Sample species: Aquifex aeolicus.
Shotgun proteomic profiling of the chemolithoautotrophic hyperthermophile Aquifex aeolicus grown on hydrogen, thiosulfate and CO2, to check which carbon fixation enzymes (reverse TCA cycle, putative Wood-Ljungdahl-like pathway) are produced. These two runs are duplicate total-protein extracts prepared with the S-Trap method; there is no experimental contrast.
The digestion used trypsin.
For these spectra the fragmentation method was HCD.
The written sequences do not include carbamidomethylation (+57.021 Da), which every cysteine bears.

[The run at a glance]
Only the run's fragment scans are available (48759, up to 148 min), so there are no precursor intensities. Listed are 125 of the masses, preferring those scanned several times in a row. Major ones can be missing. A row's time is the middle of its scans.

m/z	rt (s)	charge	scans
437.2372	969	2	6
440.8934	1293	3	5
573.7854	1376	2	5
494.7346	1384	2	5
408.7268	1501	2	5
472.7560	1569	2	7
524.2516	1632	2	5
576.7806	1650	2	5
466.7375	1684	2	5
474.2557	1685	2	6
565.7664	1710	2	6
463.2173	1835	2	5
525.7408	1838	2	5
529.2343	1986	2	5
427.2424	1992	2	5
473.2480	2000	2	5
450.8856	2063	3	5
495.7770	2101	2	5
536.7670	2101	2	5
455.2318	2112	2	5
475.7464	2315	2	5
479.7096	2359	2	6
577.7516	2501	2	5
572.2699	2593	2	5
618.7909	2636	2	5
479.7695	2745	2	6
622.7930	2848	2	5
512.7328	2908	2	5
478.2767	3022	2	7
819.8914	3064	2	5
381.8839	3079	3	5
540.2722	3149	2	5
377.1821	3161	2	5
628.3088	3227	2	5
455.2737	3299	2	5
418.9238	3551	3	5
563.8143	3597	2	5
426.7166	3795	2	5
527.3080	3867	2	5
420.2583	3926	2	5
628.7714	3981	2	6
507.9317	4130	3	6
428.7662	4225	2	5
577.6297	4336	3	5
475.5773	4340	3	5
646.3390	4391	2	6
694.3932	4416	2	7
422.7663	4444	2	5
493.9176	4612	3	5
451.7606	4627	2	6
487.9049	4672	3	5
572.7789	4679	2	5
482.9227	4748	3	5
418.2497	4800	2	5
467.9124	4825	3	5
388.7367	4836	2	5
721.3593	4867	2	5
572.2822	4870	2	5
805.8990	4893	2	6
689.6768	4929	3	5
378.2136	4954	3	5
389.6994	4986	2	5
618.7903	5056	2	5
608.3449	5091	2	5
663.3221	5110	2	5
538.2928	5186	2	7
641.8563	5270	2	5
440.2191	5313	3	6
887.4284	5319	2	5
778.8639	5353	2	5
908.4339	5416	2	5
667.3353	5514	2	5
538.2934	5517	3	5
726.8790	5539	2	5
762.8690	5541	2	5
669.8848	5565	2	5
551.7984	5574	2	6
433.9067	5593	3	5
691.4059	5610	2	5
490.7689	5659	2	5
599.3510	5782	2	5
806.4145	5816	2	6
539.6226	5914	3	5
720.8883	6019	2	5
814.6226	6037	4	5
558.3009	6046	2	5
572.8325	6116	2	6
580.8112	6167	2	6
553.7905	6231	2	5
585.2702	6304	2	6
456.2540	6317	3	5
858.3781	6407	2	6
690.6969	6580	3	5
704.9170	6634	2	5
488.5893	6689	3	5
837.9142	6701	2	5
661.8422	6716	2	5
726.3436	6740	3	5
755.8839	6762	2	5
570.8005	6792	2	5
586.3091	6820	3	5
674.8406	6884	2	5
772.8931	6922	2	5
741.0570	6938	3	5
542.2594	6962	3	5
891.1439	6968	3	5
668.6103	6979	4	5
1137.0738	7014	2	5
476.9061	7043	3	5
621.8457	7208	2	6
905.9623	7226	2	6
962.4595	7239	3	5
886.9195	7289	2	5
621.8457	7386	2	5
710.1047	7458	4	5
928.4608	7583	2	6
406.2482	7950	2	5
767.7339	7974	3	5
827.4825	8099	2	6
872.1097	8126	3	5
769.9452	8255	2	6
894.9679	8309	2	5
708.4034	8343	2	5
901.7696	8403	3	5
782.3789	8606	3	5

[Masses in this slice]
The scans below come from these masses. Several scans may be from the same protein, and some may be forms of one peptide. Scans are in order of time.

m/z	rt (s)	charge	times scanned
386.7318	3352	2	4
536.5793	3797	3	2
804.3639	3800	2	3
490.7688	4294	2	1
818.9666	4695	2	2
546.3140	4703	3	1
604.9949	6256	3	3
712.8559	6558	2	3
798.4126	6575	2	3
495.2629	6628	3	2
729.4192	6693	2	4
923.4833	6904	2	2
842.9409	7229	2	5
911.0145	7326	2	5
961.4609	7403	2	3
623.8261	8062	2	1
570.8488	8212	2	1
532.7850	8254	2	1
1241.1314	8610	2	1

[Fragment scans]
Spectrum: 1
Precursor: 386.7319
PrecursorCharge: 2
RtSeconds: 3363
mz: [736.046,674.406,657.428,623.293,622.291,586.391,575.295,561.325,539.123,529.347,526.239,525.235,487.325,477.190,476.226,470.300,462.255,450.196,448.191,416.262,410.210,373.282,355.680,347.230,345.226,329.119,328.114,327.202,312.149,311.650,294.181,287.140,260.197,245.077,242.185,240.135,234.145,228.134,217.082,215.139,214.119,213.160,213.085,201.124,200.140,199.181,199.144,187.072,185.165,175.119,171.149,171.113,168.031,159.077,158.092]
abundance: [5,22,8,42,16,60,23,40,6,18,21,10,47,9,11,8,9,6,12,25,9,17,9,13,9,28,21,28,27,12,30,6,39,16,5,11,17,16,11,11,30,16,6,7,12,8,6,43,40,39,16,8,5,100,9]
Best match: DAVNILK
How sure: almost certain, 99%
From: dTTP/UTP pyrophosphatase (aq_1718, O67613)
Assigned peaks: 159.077 a2, 187.072 b2, 242.185 y2-H2O, 260.197 y2, 327.202 int VNI, 373.282 y3, 470.300 y4-NH3, 487.325 y4, 586.391 y5, 657.428 y6

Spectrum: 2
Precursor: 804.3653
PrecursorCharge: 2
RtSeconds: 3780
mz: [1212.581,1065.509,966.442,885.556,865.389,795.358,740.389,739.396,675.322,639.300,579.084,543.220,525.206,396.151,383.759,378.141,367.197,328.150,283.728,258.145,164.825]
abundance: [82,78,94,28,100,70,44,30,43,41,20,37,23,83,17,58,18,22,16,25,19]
Best match: EEHFVTPEYAEEK
How sure: almost certain, 99%
From: 4-diphosphocytidyl-2-C-methyl-D-erythritol kinase (ispE, O67060)
Assigned peaks: 258.145 y2-H2O, 328.150 int TPE, 378.141 b3-H2O, 396.151 b3, 525.206 b4-H2O, 543.220 b4, 639.300 y5, 675.322 y11++, 795.358 prec-H2O++, 865.389 y7, 966.442 y8, 1065.509 y9, 1212.581 y10

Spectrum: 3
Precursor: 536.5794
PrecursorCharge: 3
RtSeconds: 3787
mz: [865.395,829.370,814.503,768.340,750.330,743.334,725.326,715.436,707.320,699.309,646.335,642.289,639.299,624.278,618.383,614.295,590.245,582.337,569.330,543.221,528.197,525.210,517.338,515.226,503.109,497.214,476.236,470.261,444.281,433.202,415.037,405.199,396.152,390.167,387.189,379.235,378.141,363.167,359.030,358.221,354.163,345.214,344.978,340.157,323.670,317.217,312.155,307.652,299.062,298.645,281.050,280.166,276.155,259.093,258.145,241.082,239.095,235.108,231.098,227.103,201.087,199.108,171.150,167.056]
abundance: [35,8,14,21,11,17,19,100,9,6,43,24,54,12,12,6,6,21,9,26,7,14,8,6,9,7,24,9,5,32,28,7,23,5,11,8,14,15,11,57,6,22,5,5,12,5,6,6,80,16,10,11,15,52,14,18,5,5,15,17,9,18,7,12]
Same neutral mass as scan 2, at another charge and at about the same time. The peaks in common include that scan's b3, b4, y5 and y7.
Best match: EEHFVTPEYAEEK
How sure: almost certain, 99%
From: 4-diphosphocytidyl-2-C-methyl-D-erythritol kinase (ispE, O67060)
Assigned peaks: 199.108 int TP, 201.087 int AE, 227.103 int PE, 231.098 a2, 235.108 int YA, 241.082 b2-H2O, 258.145 y2-H2O, 259.093 b2, 276.155 y2, 363.167 b6-H2O++, 378.141 b3-H2O, 387.189 y3-H2O, 390.167 int PEY, 396.152 b3, 405.199 y3, 433.202 y7++, 476.236 y4, 515.226 a4, 525.210 b4-H2O, 543.221 b4, 590.245 int PEYAE, 614.295 a5, 624.278 b5-H2O, 639.299 y5, 642.289 b5, 725.326 b6-H2O, 743.334 b6, 750.330 y6-H2O, 768.340 y6, 865.395 y7
Looks chimeric with: EEVPTSIAVK/2 at m/z 536.80, with 317.217 y3, 517.338 y5, 618.383 y6, 715.436 y7, 814.503 y8

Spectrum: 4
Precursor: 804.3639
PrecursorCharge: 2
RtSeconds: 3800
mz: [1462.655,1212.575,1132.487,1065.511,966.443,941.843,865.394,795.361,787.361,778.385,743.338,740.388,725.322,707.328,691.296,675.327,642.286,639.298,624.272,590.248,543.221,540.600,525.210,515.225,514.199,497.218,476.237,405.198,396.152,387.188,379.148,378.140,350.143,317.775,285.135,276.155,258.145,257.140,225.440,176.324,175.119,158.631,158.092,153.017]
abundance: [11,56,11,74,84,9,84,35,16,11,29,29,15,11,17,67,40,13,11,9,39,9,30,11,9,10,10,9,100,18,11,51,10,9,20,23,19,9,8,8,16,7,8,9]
Same precursor as scan 2 and at about the same time. Recurring here: scan 2's b3, b4, y5, y7, y8, y9, y10 and y11++.
Best match: EEHFVTPEYAEEK
How sure: almost certain, 99%
From: 4-diphosphocytidyl-2-C-methyl-D-erythritol kinase (ispE, O67060)
Assigned peaks: 257.140 int HF-CO, 258.145 y2-H2O, 276.155 y2, 285.135 int HF, 378.140 b3-H2O, 387.188 y3-H2O, 396.152 b3, 405.198 y3, 476.237 y4, 515.225 a4, 525.210 b4-H2O, 543.221 b4, 590.248 int PEYAE, 624.272 b5-H2O, 639.298 y5, 642.286 b5, 675.327 y11++, 725.322 b6-H2O, 743.338 b6, 795.361 prec-H2O++, 865.394 y7, 966.443 y8, 1065.511 y9, 1132.487 b9, 1212.575 y10

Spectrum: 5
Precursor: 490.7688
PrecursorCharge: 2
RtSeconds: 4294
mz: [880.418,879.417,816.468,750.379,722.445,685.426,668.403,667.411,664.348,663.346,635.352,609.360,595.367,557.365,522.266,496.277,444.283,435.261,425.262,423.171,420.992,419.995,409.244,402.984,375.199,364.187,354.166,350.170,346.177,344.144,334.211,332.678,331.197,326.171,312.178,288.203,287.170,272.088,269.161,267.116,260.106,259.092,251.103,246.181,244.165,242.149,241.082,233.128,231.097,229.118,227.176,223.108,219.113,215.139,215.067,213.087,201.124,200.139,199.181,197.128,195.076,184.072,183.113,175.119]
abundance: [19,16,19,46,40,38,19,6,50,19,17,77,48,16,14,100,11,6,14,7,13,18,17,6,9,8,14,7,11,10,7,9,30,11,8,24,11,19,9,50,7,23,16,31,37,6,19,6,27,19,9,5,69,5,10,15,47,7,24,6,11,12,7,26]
Best match: EEIISYVK
How sure: almost certain, 99%
From: dTTP/UTP pyrophosphatase (aq_1718, O67613)
Assigned peaks: 231.097 a2, 241.082 b2-H2O, 246.181 y2, 259.092 b2, 346.177 int ISY-H2O, 350.170 int SYV, 354.166 b3-H2O, 364.187 int ISY, 409.244 y3, 496.277 y4, 609.360 y5, 722.445 y6

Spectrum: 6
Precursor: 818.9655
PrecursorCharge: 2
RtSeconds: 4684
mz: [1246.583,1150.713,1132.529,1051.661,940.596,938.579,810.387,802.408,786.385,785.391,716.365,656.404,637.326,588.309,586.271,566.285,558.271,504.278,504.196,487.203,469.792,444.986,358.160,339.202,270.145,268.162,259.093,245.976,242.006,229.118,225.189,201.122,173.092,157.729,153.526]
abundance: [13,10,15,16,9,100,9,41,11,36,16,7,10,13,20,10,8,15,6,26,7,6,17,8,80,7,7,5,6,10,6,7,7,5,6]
Best match: VEEEVIPGKPVLTAR
How sure: highly likely, 90%
From: dTTP/UTP pyrophosphatase (aq_1718, O67613)
Assigned peaks: 201.122 a2, 229.118 b2, 358.160 b3, 469.792 y9++, 487.203 b4, 558.271 a5, 586.271 b5, 656.404 y6, 938.579 y9, 1051.661 y10

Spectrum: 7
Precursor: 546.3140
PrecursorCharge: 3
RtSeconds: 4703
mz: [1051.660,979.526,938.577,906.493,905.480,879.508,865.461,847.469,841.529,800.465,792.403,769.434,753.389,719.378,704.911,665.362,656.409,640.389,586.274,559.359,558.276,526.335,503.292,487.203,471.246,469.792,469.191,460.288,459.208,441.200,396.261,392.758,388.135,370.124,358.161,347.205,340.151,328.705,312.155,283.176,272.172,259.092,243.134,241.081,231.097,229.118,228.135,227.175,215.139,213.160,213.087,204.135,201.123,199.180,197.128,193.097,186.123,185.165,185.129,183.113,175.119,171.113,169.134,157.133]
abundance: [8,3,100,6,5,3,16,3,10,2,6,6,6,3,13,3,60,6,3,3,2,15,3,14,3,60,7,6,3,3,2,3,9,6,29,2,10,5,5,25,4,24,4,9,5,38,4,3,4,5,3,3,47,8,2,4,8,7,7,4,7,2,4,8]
Same neutral mass as scan 6, in a different charge state and at about the same time. The peaks in common include scan 6's b2, b3, b4, b5, y6, y9, y9++ and y10.
Best match: VEEEVIPGKPVLTAR
How sure: almost certain, 99%
From: dTTP/UTP pyrophosphatase (aq_1718, O67613)
Assigned peaks: 169.134 int PV-CO, 175.119 y1, 185.165 int VI-CO, 186.123 int GK, 197.128 int PV, 201.123 a2, 213.160 int VI, 215.139 int LT, 229.118 b2, 231.097 int EE-CO, 241.081 int EE-H2O, 259.092 int EE, 283.176 int PGK, 328.705 y6++, 340.151 b3-H2O, 347.205 y3, 358.161 b3, 370.124 int EEE-H2O, 388.135 int EEE, 392.758 y7++, 396.261 int IPGK, 459.208 a4, 460.288 y4, 469.191 b4-H2O, 469.792 y9++, 471.246 int EEVI, 487.203 b4, 526.335 y10++, 558.276 a5, 559.359 y5, 586.274 b5, 640.389 y12++, 656.409 y6, 704.911 y13++, 769.434 y14++, 841.529 y8, 938.577 y9, 1051.660 y10

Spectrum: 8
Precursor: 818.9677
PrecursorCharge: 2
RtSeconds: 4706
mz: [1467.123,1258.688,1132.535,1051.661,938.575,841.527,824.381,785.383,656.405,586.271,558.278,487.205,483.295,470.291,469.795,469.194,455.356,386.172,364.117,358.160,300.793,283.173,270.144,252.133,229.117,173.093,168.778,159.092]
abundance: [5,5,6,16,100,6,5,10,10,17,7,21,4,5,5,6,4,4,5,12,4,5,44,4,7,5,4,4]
The same neutral mass as scan 7, at another charge and at about the same time. Recurring here: scan 7's b3, b4, b5, y6, y8, y9, y9++ and y10.
Best match: VEEEVIPGKPVLTAR
How sure: almost certain, 99%
From: dTTP/UTP pyrophosphatase (aq_1718, O67613)
Assigned peaks: 173.093 int TA, 229.117 b2, 358.160 b3, 469.194 b4-H2O, 469.795 y9++, 487.205 b4, 558.278 a5, 586.271 b5, 656.405 y6, 841.527 y8, 938.575 y9, 1051.661 y10

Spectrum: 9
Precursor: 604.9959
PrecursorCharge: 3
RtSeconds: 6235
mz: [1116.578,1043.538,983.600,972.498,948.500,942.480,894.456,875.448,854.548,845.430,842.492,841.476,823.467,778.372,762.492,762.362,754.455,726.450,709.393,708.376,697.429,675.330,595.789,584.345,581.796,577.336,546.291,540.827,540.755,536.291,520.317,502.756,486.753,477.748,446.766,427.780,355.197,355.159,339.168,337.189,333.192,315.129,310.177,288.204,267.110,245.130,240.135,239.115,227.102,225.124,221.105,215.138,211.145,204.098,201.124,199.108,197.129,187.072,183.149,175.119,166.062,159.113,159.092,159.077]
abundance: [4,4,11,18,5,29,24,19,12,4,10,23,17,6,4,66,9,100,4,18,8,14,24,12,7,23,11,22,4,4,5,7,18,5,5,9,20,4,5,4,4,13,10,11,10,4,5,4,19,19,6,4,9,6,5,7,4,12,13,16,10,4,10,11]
Best match: KVNELLGSPLSEEELR
How sure: almost certain, 99%
From: 4-diphosphocytidyl-2-C-methyl-D-erythritol kinase (ispE, O67060)
Assigned peaks: 175.119 y1, 211.145 b2-NH3, 288.204 y2, 355.197 int LGSP, 477.748 y8-H2O++, 486.753 y8++, 546.291 y4, 584.345 b5, 675.330 y5, 697.429 b6, 726.450 a7, 754.455 b7, 762.362 y6, 823.467 b8-H2O, 841.476 b8, 875.448 y7, 972.498 y8
Looks chimeric with: DAQWMGPIYK/2 at m/z 604.79, with 187.072 b2, 310.177 y2, 315.129 b3, 520.317 y4, 577.336 y5, 708.376 y6, 894.456 y7

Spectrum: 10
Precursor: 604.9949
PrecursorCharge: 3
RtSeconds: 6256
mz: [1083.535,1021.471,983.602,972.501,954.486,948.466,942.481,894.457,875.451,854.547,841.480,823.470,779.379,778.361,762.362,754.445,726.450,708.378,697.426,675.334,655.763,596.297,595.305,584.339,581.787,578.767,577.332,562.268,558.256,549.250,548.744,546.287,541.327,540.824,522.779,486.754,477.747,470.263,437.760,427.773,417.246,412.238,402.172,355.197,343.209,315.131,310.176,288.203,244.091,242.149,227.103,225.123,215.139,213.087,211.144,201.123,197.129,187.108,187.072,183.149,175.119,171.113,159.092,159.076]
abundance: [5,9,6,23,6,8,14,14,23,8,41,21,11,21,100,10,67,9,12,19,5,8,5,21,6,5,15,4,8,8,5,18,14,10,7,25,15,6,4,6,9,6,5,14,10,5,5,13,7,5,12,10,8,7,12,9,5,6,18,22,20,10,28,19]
The same precursor as scan 9 and at about the same time. Shared peaks include scan 9's y1, y2, y4, y5, y6, y7, y8 and y8++.
Best match: KVNELLGSPLSEEELR
How sure: almost certain, 99%
From: 4-diphosphocytidyl-2-C-methyl-D-erythritol kinase (ispE, O67060)
Assigned peaks: 171.113 int LG, 175.119 y1, 201.123 int LS, 211.144 b2-NH3, 244.091 int NE, 288.203 y2, 355.197 int LGSP, 412.238 b8-H2O++, 417.246 y3, 470.263 int NELL, 477.747 y8-H2O++, 486.754 y8++, 546.287 y4, 584.339 b5, 675.334 y5, 697.426 b6, 726.450 a7, 754.445 b7, 762.362 y6, 823.470 b8-H2O, 841.480 b8, 875.451 y7, 954.486 y8-H2O, 972.501 y8

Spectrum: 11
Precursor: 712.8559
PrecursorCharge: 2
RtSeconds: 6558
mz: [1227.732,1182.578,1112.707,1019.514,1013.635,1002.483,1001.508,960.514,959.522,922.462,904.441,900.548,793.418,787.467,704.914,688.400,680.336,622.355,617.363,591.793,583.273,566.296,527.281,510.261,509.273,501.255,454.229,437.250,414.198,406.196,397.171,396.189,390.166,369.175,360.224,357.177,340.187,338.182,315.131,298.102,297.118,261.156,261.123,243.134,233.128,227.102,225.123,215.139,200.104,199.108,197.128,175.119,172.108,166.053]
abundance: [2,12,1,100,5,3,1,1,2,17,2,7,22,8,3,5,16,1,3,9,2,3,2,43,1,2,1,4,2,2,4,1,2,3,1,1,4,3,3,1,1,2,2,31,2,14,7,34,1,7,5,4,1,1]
Best match: ELYPEINEVYR
How sure: almost certain, 99%
From: 4-diphosphocytidyl-2-C-methyl-D-erythritol kinase (ispE, O67060)
Assigned peaks: 175.119 y1, 199.108 int PE-CO, 215.139 a2, 225.123 b2-H2O, 227.102 int PE, 233.128 int YP-CO, 243.134 b2, 261.123 int YP, 338.182 y2, 340.187 int PEI, 357.177 int EIN, 390.166 int YPE, 406.196 b3, 437.250 y3, 454.229 int PEIN, 501.255 y8-H2O++, 510.261 y8++, 566.296 y4, 583.273 y9-NH3++, 591.793 y9++, 680.336 y5, 793.418 y6, 922.462 y7, 1001.508 y8-H2O, 1002.483 y8-NH3, 1019.514 y8, 1182.578 y9

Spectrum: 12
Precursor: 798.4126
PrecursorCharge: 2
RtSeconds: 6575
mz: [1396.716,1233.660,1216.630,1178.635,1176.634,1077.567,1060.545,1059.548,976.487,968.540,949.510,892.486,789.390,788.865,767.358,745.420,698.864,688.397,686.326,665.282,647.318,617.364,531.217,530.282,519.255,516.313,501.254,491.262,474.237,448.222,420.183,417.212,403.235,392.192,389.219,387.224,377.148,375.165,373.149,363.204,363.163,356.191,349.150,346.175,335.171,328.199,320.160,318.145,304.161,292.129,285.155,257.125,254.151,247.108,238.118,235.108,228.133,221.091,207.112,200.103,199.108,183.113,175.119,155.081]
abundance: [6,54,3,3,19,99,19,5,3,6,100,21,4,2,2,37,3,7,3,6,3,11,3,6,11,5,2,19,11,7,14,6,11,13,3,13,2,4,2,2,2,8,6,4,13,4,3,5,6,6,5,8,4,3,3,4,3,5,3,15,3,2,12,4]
Best match: AGAYGVQGFGATIVER
How sure: almost certain, 99%
From: dTTP/UTP pyrophosphatase (aq_1718, O67613)
Assigned peaks: 175.119 y1, 200.103 b3, 207.112 int AY-CO, 221.091 int YG, 228.133 int VQ, 235.108 int AY, 285.155 int GVQ, 292.129 int GAY, 304.161 y2, 320.160 int YGV, 335.171 a4, 349.150 int GAYG, 363.163 b4, 392.192 a5, 403.235 y3, 420.183 b5, 448.222 int YGVQ, 491.262 a6, 516.313 y4, 519.255 b6, 530.282 y10-H2O++, 617.364 y5, 647.318 b7, 686.326 b8-H2O, 688.397 y6, 698.864 y13++, 745.420 y7, 892.486 y8, 949.510 y9, 1059.548 y10-H2O, 1060.545 y10-NH3, 1077.567 y10, 1176.634 y11, 1216.630 y12-NH3, 1233.660 y12, 1396.716 y13

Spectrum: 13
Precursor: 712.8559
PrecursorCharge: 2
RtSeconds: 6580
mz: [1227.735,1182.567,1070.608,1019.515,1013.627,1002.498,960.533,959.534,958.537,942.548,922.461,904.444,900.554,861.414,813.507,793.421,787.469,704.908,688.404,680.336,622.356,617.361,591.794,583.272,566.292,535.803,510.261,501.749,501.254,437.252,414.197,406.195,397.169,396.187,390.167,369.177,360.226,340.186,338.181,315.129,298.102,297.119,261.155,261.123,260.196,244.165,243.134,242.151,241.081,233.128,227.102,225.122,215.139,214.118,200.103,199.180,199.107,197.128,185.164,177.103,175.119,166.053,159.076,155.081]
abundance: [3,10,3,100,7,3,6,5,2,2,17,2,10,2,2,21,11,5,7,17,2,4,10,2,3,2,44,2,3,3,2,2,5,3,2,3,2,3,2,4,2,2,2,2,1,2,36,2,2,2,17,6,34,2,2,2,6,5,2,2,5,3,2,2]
Same precursor as scan 11 and at about the same time. The peaks in common include that scan's y4, y5, y6, y7, y8, y8++, y9 and y9++.
Best match: ELYPEINEVYR
How sure: almost certain, 99%
From: 4-diphosphocytidyl-2-C-methyl-D-erythritol kinase (ispE, O67060)
Assigned peaks: 175.119 y1, 199.107 int PE-CO, 215.139 a2, 225.122 b2-H2O, 227.102 int PE, 233.128 int YP-CO, 243.134 b2, 261.123 int YP, 338.181 y2, 340.186 int PEI, 390.167 int YPE, 406.195 b3, 437.252 y3, 501.254 y8-H2O++, 501.749 y8-NH3++, 510.261 y8++, 566.292 y4, 583.272 int PEINE, 591.794 y9++, 680.336 y5, 793.421 y6, 904.444 y7-H2O, 922.461 y7, 1002.498 y8-NH3, 1019.515 y8, 1182.567 y9

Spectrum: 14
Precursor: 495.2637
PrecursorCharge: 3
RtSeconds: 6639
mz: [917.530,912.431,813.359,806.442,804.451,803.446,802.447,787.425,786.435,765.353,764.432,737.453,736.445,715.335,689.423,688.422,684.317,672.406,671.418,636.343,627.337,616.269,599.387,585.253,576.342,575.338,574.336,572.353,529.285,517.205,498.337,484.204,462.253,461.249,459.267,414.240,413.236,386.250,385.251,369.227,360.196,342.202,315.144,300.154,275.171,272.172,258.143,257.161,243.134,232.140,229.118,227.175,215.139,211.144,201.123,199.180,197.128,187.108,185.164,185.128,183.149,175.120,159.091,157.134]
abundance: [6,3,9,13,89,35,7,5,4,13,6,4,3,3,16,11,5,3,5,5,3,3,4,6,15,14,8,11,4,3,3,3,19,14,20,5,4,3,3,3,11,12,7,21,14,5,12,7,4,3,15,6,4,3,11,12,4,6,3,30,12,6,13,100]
Best match: TPQEEVEVLVQGR
How sure: highly likely, 90%
From: Flagellar motor switch protein FliM (aq_1238, O67283)
Assigned peaks: 175.120 y1, 232.140 y2, 360.196 y3, 459.267 y4, 572.353 y5, 585.253 b5, 671.418 y6, 684.317 b6, 813.359 b7, 912.431 b8
Looks chimeric with: ALDLLWQK/2 at m/z 493.79, with 185.128 b2, 275.171 y2, 300.154 b3, 461.249 y3, 574.336 y4, 802.447 y6

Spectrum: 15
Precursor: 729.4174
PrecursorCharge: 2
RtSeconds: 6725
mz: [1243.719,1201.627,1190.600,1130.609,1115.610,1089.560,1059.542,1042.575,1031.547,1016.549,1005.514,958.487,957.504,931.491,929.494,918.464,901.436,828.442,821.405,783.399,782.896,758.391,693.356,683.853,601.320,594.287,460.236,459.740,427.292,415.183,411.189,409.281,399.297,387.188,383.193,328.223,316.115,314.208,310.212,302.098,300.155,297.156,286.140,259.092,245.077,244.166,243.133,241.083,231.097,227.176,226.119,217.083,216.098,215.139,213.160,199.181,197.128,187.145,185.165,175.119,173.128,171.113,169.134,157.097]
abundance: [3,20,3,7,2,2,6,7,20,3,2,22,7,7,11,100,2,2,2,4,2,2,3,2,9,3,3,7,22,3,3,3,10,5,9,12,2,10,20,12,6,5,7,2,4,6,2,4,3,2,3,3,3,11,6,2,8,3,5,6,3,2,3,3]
Best match: ITLVIPQVSSSTGR
How sure: almost certain, 99%
From: 4-diphosphocytidyl-2-C-methyl-D-erythritol kinase (ispE, O67060)
Assigned peaks: 175.119 y1, 185.165 int LV-CO, 187.145 a2, 197.128 b2-H2O, 213.160 int LV, 215.139 b2, 226.119 int PQ, 310.212 b3-H2O, 314.208 int TLV, 328.223 b3, 399.297 a4, 409.281 b4-H2O, 427.292 b4, 459.740 y9++, 594.287 y6, 693.356 y7, 821.405 y8, 901.436 y9-NH3, 918.464 y9, 1031.547 y10, 1130.609 y11, 1243.719 y12

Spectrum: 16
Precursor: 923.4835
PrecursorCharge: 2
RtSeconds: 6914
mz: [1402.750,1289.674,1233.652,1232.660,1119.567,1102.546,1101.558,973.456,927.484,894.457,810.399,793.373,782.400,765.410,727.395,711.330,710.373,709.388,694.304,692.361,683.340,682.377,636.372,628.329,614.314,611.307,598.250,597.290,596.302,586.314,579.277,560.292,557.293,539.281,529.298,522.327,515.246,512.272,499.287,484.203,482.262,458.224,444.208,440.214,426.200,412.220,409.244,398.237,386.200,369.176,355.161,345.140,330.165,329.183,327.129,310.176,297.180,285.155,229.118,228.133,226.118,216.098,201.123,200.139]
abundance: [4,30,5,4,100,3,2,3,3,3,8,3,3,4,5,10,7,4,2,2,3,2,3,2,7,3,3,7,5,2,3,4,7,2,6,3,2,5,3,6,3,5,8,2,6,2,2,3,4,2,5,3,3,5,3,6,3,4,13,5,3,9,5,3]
Best match: VETNIGIPQEENLVYK
How sure: almost certain, 99%
From: 4-diphosphocytidyl-2-C-methyl-D-erythritol kinase (ispE, O67060)
Assigned peaks: 200.139 int NI-CO, 201.123 a2, 216.098 int TN, 226.118 int PQ, 228.133 int NI, 229.118 b2, 285.155 int NIG, 310.176 y2, 327.129 int ETN-H2O, 329.183 int TNI, 330.165 b3, 345.140 int ETN, 355.161 int PQE, 386.200 int TNIG, 398.237 int NIGI, 409.244 y3, 426.200 b4-H2O, 444.208 b4, 458.224 int ETNI, 484.203 int PQEE, 522.327 y4, 529.298 a5, 539.281 b5-H2O, 557.293 b5, 560.292 y9++, 596.302 b6-H2O, 597.290 b6-NH3, 598.250 int PQEEN, 614.314 b6, 636.372 y5, 709.388 b7-H2O, 710.373 b7-NH3, 711.330 int PQEENL, 727.395 b7, 765.410 y6, 894.457 y7, 1101.558 y9-H2O, 1102.546 y9-NH3, 1119.567 y9, 1232.660 y10, 1289.674 y11, 1402.750 y12

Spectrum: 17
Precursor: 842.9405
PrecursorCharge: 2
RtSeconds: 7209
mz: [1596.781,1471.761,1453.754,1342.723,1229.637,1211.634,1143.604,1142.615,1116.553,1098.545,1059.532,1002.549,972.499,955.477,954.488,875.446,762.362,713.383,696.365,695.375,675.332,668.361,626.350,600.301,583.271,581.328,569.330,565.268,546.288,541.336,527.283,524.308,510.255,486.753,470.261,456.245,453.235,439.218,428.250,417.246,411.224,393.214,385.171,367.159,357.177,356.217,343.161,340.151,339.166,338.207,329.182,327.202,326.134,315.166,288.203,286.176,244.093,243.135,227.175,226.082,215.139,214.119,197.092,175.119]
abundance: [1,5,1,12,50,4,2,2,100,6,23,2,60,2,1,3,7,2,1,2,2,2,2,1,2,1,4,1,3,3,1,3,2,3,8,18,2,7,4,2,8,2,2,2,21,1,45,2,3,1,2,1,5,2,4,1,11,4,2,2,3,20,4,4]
Compared with scan 10, this peptide measures about 128.10 Da lighter. Shared peaks include that scan's y2, y3, y4, y5, y6, y7, y8 and y8++. Moved by the same mass: scan 10's b5 to 456.245 (b4 here), b6 to 569.330 (b5 here), b7 to 626.350 (b6 here), b8 to 713.383 (b7 here).
Best match: VNELLGSPLSEEELR
How sure: almost certain, 99%
From: 4-diphosphocytidyl-2-C-methyl-D-erythritol kinase (ispE, O67060)
Assigned peaks: 175.119 y1, 197.092 b2-NH3, 214.119 b2, 215.139 int EL-CO, 226.082 int NE-H2O, 227.175 int LL, 243.135 int EL, 244.093 int NE, 288.203 y2, 315.166 a3, 326.134 b3-NH3, 338.207 int ELL-H2O, 339.166 int NEL-H2O, 343.161 b3, 356.217 int ELL, 357.177 int NEL, 417.246 y3, 428.250 a4, 439.218 b4-NH3, 456.245 b4, 470.261 int NELL, 486.753 y8++, 541.336 a5, 546.288 y4, 569.330 b5, 626.350 b6, 675.332 y5, 695.375 b7-H2O, 713.383 b7, 762.362 y6, 875.446 y7, 954.488 y8-H2O, 955.477 y8-NH3, 972.499 y8, 1059.532 y9, 1098.545 y10-H2O, 1116.553 y10, 1211.634 y11-H2O, 1229.637 y11, 1342.723 y12, 1453.754 y13-H2O, 1471.761 y13

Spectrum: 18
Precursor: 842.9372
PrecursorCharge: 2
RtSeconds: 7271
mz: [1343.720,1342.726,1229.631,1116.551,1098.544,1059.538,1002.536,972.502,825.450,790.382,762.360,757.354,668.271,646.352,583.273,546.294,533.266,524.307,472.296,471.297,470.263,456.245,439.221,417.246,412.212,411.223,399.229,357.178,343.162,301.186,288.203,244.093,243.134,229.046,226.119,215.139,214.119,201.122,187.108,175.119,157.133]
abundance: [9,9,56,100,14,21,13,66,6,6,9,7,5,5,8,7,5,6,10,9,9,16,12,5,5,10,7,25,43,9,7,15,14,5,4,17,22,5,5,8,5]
Same precursor as scan 17. Shared peaks include scan 17's y3, y4, y6, y8, y9, y10, y11 and y12.
Best match: VNELLGSPLSEEELR
How sure: almost certain, 99%
From: 4-diphosphocytidyl-2-C-methyl-D-erythritol kinase (ispE, O67060)
Assigned peaks: 175.119 y1, 201.122 int LS, 214.119 b2, 215.139 int EL-CO, 243.134 int EL, 244.093 int NE, 288.203 y2, 343.162 b3, 357.178 int NEL, 399.229 y3-H2O, 417.246 y3, 439.221 b4-NH3, 456.245 b4, 470.263 int NELL, 546.294 y4, 762.360 y6, 972.502 y8, 1059.538 y9, 1098.544 y10-H2O, 1116.551 y10, 1229.631 y11, 1342.726 y12, 1343.720 y12 M+1

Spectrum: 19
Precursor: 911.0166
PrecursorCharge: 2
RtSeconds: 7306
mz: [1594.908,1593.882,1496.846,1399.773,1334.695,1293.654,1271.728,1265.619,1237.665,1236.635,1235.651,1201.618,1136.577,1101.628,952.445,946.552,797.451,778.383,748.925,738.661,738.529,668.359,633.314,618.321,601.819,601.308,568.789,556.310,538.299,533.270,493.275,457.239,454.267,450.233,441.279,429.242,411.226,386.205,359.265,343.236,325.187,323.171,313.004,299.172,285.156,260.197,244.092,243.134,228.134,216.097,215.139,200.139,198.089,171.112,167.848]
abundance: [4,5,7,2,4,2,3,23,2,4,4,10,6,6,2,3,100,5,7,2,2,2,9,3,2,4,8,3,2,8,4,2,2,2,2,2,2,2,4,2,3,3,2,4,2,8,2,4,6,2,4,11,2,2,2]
Best match: NIPPGAGLGGGSSNLAVVLK
How sure: highly likely, 90%
From: 4-diphosphocytidyl-2-C-methyl-D-erythritol kinase (ispE, O67060)
Assigned peaks: 171.112 int GL, 200.139 a2, 228.134 b2, 260.197 y2, 285.156 int GLGG, 299.172 int NLA, 323.171 int PPGA, 325.187 b3, 359.265 y3, 386.205 int SNLA, 493.275 int PPGAGL, 533.270 b6-NH3, 748.925 y17++, 797.451 y18++, 1101.628 y12, 1271.728 y14, 1496.846 y17, 1593.882 y18

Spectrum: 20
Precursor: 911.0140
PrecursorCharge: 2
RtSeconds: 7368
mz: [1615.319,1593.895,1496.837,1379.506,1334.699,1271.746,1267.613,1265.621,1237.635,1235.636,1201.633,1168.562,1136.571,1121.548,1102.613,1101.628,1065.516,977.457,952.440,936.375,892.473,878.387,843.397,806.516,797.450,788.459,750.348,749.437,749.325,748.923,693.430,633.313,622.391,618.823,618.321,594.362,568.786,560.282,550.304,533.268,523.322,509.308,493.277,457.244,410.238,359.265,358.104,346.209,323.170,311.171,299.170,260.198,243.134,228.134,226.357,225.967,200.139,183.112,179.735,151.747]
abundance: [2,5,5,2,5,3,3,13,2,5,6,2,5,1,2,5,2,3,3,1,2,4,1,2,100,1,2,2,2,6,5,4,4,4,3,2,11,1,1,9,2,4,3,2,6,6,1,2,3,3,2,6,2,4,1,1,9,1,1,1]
Same precursor as scan 19. Recurring here: scan 19's y2, y3, y12, y14, y17, y17++, y18 and y18++.
Best match: NIPPGAGLGGGSSNLAVVLK
How sure: highly likely, 90%
From: 4-diphosphocytidyl-2-C-methyl-D-erythritol kinase (ispE, O67060)
Assigned peaks: 200.139 a2, 228.134 b2, 260.198 y2, 299.170 int NLA, 323.170 int PPGA, 359.265 y3, 493.277 int PPGAGL, 533.268 b6-NH3, 550.304 b6, 748.923 y17++, 788.459 y18-H2O++, 797.450 y18++, 1065.516 b13, 1101.628 y12, 1271.746 y14, 1496.837 y17, 1593.895 y18

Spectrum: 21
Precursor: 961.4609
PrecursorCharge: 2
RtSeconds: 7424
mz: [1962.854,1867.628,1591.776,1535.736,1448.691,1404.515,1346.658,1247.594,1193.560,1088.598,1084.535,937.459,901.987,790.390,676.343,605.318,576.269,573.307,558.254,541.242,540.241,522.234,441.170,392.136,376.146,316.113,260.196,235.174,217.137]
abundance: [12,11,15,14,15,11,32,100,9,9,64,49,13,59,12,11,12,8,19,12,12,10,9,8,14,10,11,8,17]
Best match: VSGSGSTVYFFGGASEELK
How sure: almost certain, 99%
From: 4-diphosphocytidyl-2-C-methyl-D-erythritol kinase (ispE, O67060)
Assigned peaks: 260.196 y2, 558.254 b7-H2O, 576.269 b7, 605.318 y5, 676.343 y6, 790.390 y8, 937.459 y9, 1084.535 y10, 1247.594 y11, 1346.658 y12, 1591.776 y15

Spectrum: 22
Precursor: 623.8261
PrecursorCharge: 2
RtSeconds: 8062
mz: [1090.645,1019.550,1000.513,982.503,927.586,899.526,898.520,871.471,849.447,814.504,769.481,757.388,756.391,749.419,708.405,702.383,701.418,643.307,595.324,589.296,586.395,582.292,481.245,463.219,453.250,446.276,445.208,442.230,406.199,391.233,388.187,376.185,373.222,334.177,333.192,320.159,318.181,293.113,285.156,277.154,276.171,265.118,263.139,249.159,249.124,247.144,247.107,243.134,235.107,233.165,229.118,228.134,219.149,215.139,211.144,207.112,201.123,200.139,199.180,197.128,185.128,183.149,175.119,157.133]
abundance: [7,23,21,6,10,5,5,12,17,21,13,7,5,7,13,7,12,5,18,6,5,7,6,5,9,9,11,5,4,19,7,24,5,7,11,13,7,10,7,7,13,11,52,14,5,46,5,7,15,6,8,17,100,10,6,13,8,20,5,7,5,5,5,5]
Best match: FVEYLGFKPF
How sure: almost certain, 99%
From: 4-diphosphocytidyl-2-C-methyl-D-erythritol kinase (ispE, O67060)
Assigned peaks: 219.149 a2, 247.144 b2, 263.139 y2, 318.181 int LGF, 333.192 int GFK, 334.177 int YLG, 373.222 y3-H2O, 376.185 b3, 388.187 int EYL-H2O, 391.233 y3, 406.199 int EYL, 446.276 int LGFK, 463.219 int EYLG, 481.245 int YLGF, 595.324 y5, 708.405 y6, 871.471 y7, 982.503 y8-H2O, 1000.513 y8

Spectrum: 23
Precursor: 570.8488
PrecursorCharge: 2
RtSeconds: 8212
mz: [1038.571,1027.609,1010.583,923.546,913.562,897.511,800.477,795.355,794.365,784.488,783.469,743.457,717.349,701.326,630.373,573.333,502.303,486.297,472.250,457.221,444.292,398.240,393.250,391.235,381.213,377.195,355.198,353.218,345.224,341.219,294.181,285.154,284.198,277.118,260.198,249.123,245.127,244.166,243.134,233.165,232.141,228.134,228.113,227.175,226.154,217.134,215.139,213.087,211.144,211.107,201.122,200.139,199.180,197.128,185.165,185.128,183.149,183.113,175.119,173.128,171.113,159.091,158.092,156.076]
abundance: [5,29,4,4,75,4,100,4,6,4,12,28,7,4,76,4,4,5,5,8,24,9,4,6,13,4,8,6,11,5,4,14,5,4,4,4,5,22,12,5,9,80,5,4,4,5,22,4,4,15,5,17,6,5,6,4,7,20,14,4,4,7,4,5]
Best match: INLGLWVLGR
How sure: almost certain, 99%
From: 4-diphosphocytidyl-2-C-methyl-D-erythritol kinase (ispE, O67060)
Assigned peaks: 158.092 y1-NH3, 159.091 immonium W, 171.113 int LG, 175.119 y1, 200.139 a2, 211.107 b2-NH3, 228.134 b2, 232.141 y2, 284.198 int LGL, 285.154 int NLG, 341.219 b3, 345.224 y3, 381.213 b4-NH3, 398.240 b4, 444.292 y4, 630.373 y5, 743.457 y6, 800.477 y7, 913.562 y8, 1010.583 y9-NH3, 1027.609 y9

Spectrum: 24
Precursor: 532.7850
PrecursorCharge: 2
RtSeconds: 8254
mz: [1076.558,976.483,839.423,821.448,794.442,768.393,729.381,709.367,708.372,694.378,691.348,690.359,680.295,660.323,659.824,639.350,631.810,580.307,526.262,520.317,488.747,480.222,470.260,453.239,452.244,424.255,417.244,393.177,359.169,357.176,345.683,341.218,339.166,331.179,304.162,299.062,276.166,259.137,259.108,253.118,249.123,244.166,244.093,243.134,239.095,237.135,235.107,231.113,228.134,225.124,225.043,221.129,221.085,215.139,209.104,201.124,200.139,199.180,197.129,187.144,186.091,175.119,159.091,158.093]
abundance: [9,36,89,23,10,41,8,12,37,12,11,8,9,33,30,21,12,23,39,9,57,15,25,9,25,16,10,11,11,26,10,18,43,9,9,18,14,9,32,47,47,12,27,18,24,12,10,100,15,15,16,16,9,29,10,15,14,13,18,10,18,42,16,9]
Best match: ELNLLAGTFS
How sure: highly likely, 90%
From: dTTP/UTP pyrophosphatase (aq_1718, O67613)
Assigned peaks: 215.139 a2, 225.124 b2-H2O, 235.107 y2-H2O, 243.134 b2, 253.118 y2, 339.166 b3-H2O, 357.176 b3, 393.177 y4-H2O, 452.244 b4-H2O, 453.239 b4-NH3, 470.260 b4, 694.378 b7-NH3, 794.442 b8-H2O
Looks chimeric with: ENTGEMLLQYLER/3 at m/z 532.60, with 175.119 y1, 244.093 b2, 304.162 y2, 417.244 y3, 580.307 y4, 708.372 y5, 821.448 y6

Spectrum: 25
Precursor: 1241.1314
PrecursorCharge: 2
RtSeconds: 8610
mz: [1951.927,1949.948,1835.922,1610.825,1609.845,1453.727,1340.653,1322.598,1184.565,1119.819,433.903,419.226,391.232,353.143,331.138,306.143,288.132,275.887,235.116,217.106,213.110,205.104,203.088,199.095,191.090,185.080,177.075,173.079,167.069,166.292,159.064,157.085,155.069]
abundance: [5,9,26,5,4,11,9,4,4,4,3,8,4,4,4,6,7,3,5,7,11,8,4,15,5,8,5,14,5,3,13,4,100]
Best match: unknown

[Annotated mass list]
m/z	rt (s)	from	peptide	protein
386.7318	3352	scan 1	DAVNILK	aq_1718
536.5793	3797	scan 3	EEHFVTPEYAEEK	ispE
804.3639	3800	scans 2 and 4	EEHFVTPEYAEEK	ispE
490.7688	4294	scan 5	EEIISYVK	aq_1718
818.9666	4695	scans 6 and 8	VEEEVIPGKPVLTAR	aq_1718
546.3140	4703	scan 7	VEEEVIPGKPVLTAR	aq_1718
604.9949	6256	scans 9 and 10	KVNELLGSPLSEEELR	ispE
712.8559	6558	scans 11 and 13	ELYPEINEVYR	ispE
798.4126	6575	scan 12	AGAYGVQGFGATIVER	aq_1718
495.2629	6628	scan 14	TPQEEVEVLVQGR	Flagellar motor switch protein FliM (O67283)
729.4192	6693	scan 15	ITLVIPQVSSSTGR	ispE
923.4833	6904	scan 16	VETNIGIPQEENLVYK	ispE
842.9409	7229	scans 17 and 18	VNELLGSPLSEEELR	ispE
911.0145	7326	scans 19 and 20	NIPPGAGLGGGSSNLAVVLK	ispE
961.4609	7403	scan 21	VSGSGSTVYFFGGASEELK	ispE
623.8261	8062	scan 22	FVEYLGFKPF	ispE
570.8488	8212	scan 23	INLGLWVLGR	ispE
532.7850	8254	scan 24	ELNLLAGTFS	aq_1718
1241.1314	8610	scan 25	unknown	-

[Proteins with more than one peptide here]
- Scans 1, 5, 6, 7, 8, 12 and 24: 5 peptides of dTTP/UTP pyrophosphatase (aq_1718, O67613). These scans cover residues 30-44, 85-91, 129-136, 144-159 and 181-190 of its 190 residues.
- Scans 2, 3, 4, 9, 10, 11, 13, 15, 16, 17, 18, 19, 20, 21, 22 and 23: 10 peptides of 4-diphosphocytidyl-2-C-methyl-D-erythritol kinase (ispE, O67060). These scans cover residues 10-19, 49-64, 86-121, 160-173, 180-192 and 214-253 of its 268 residues.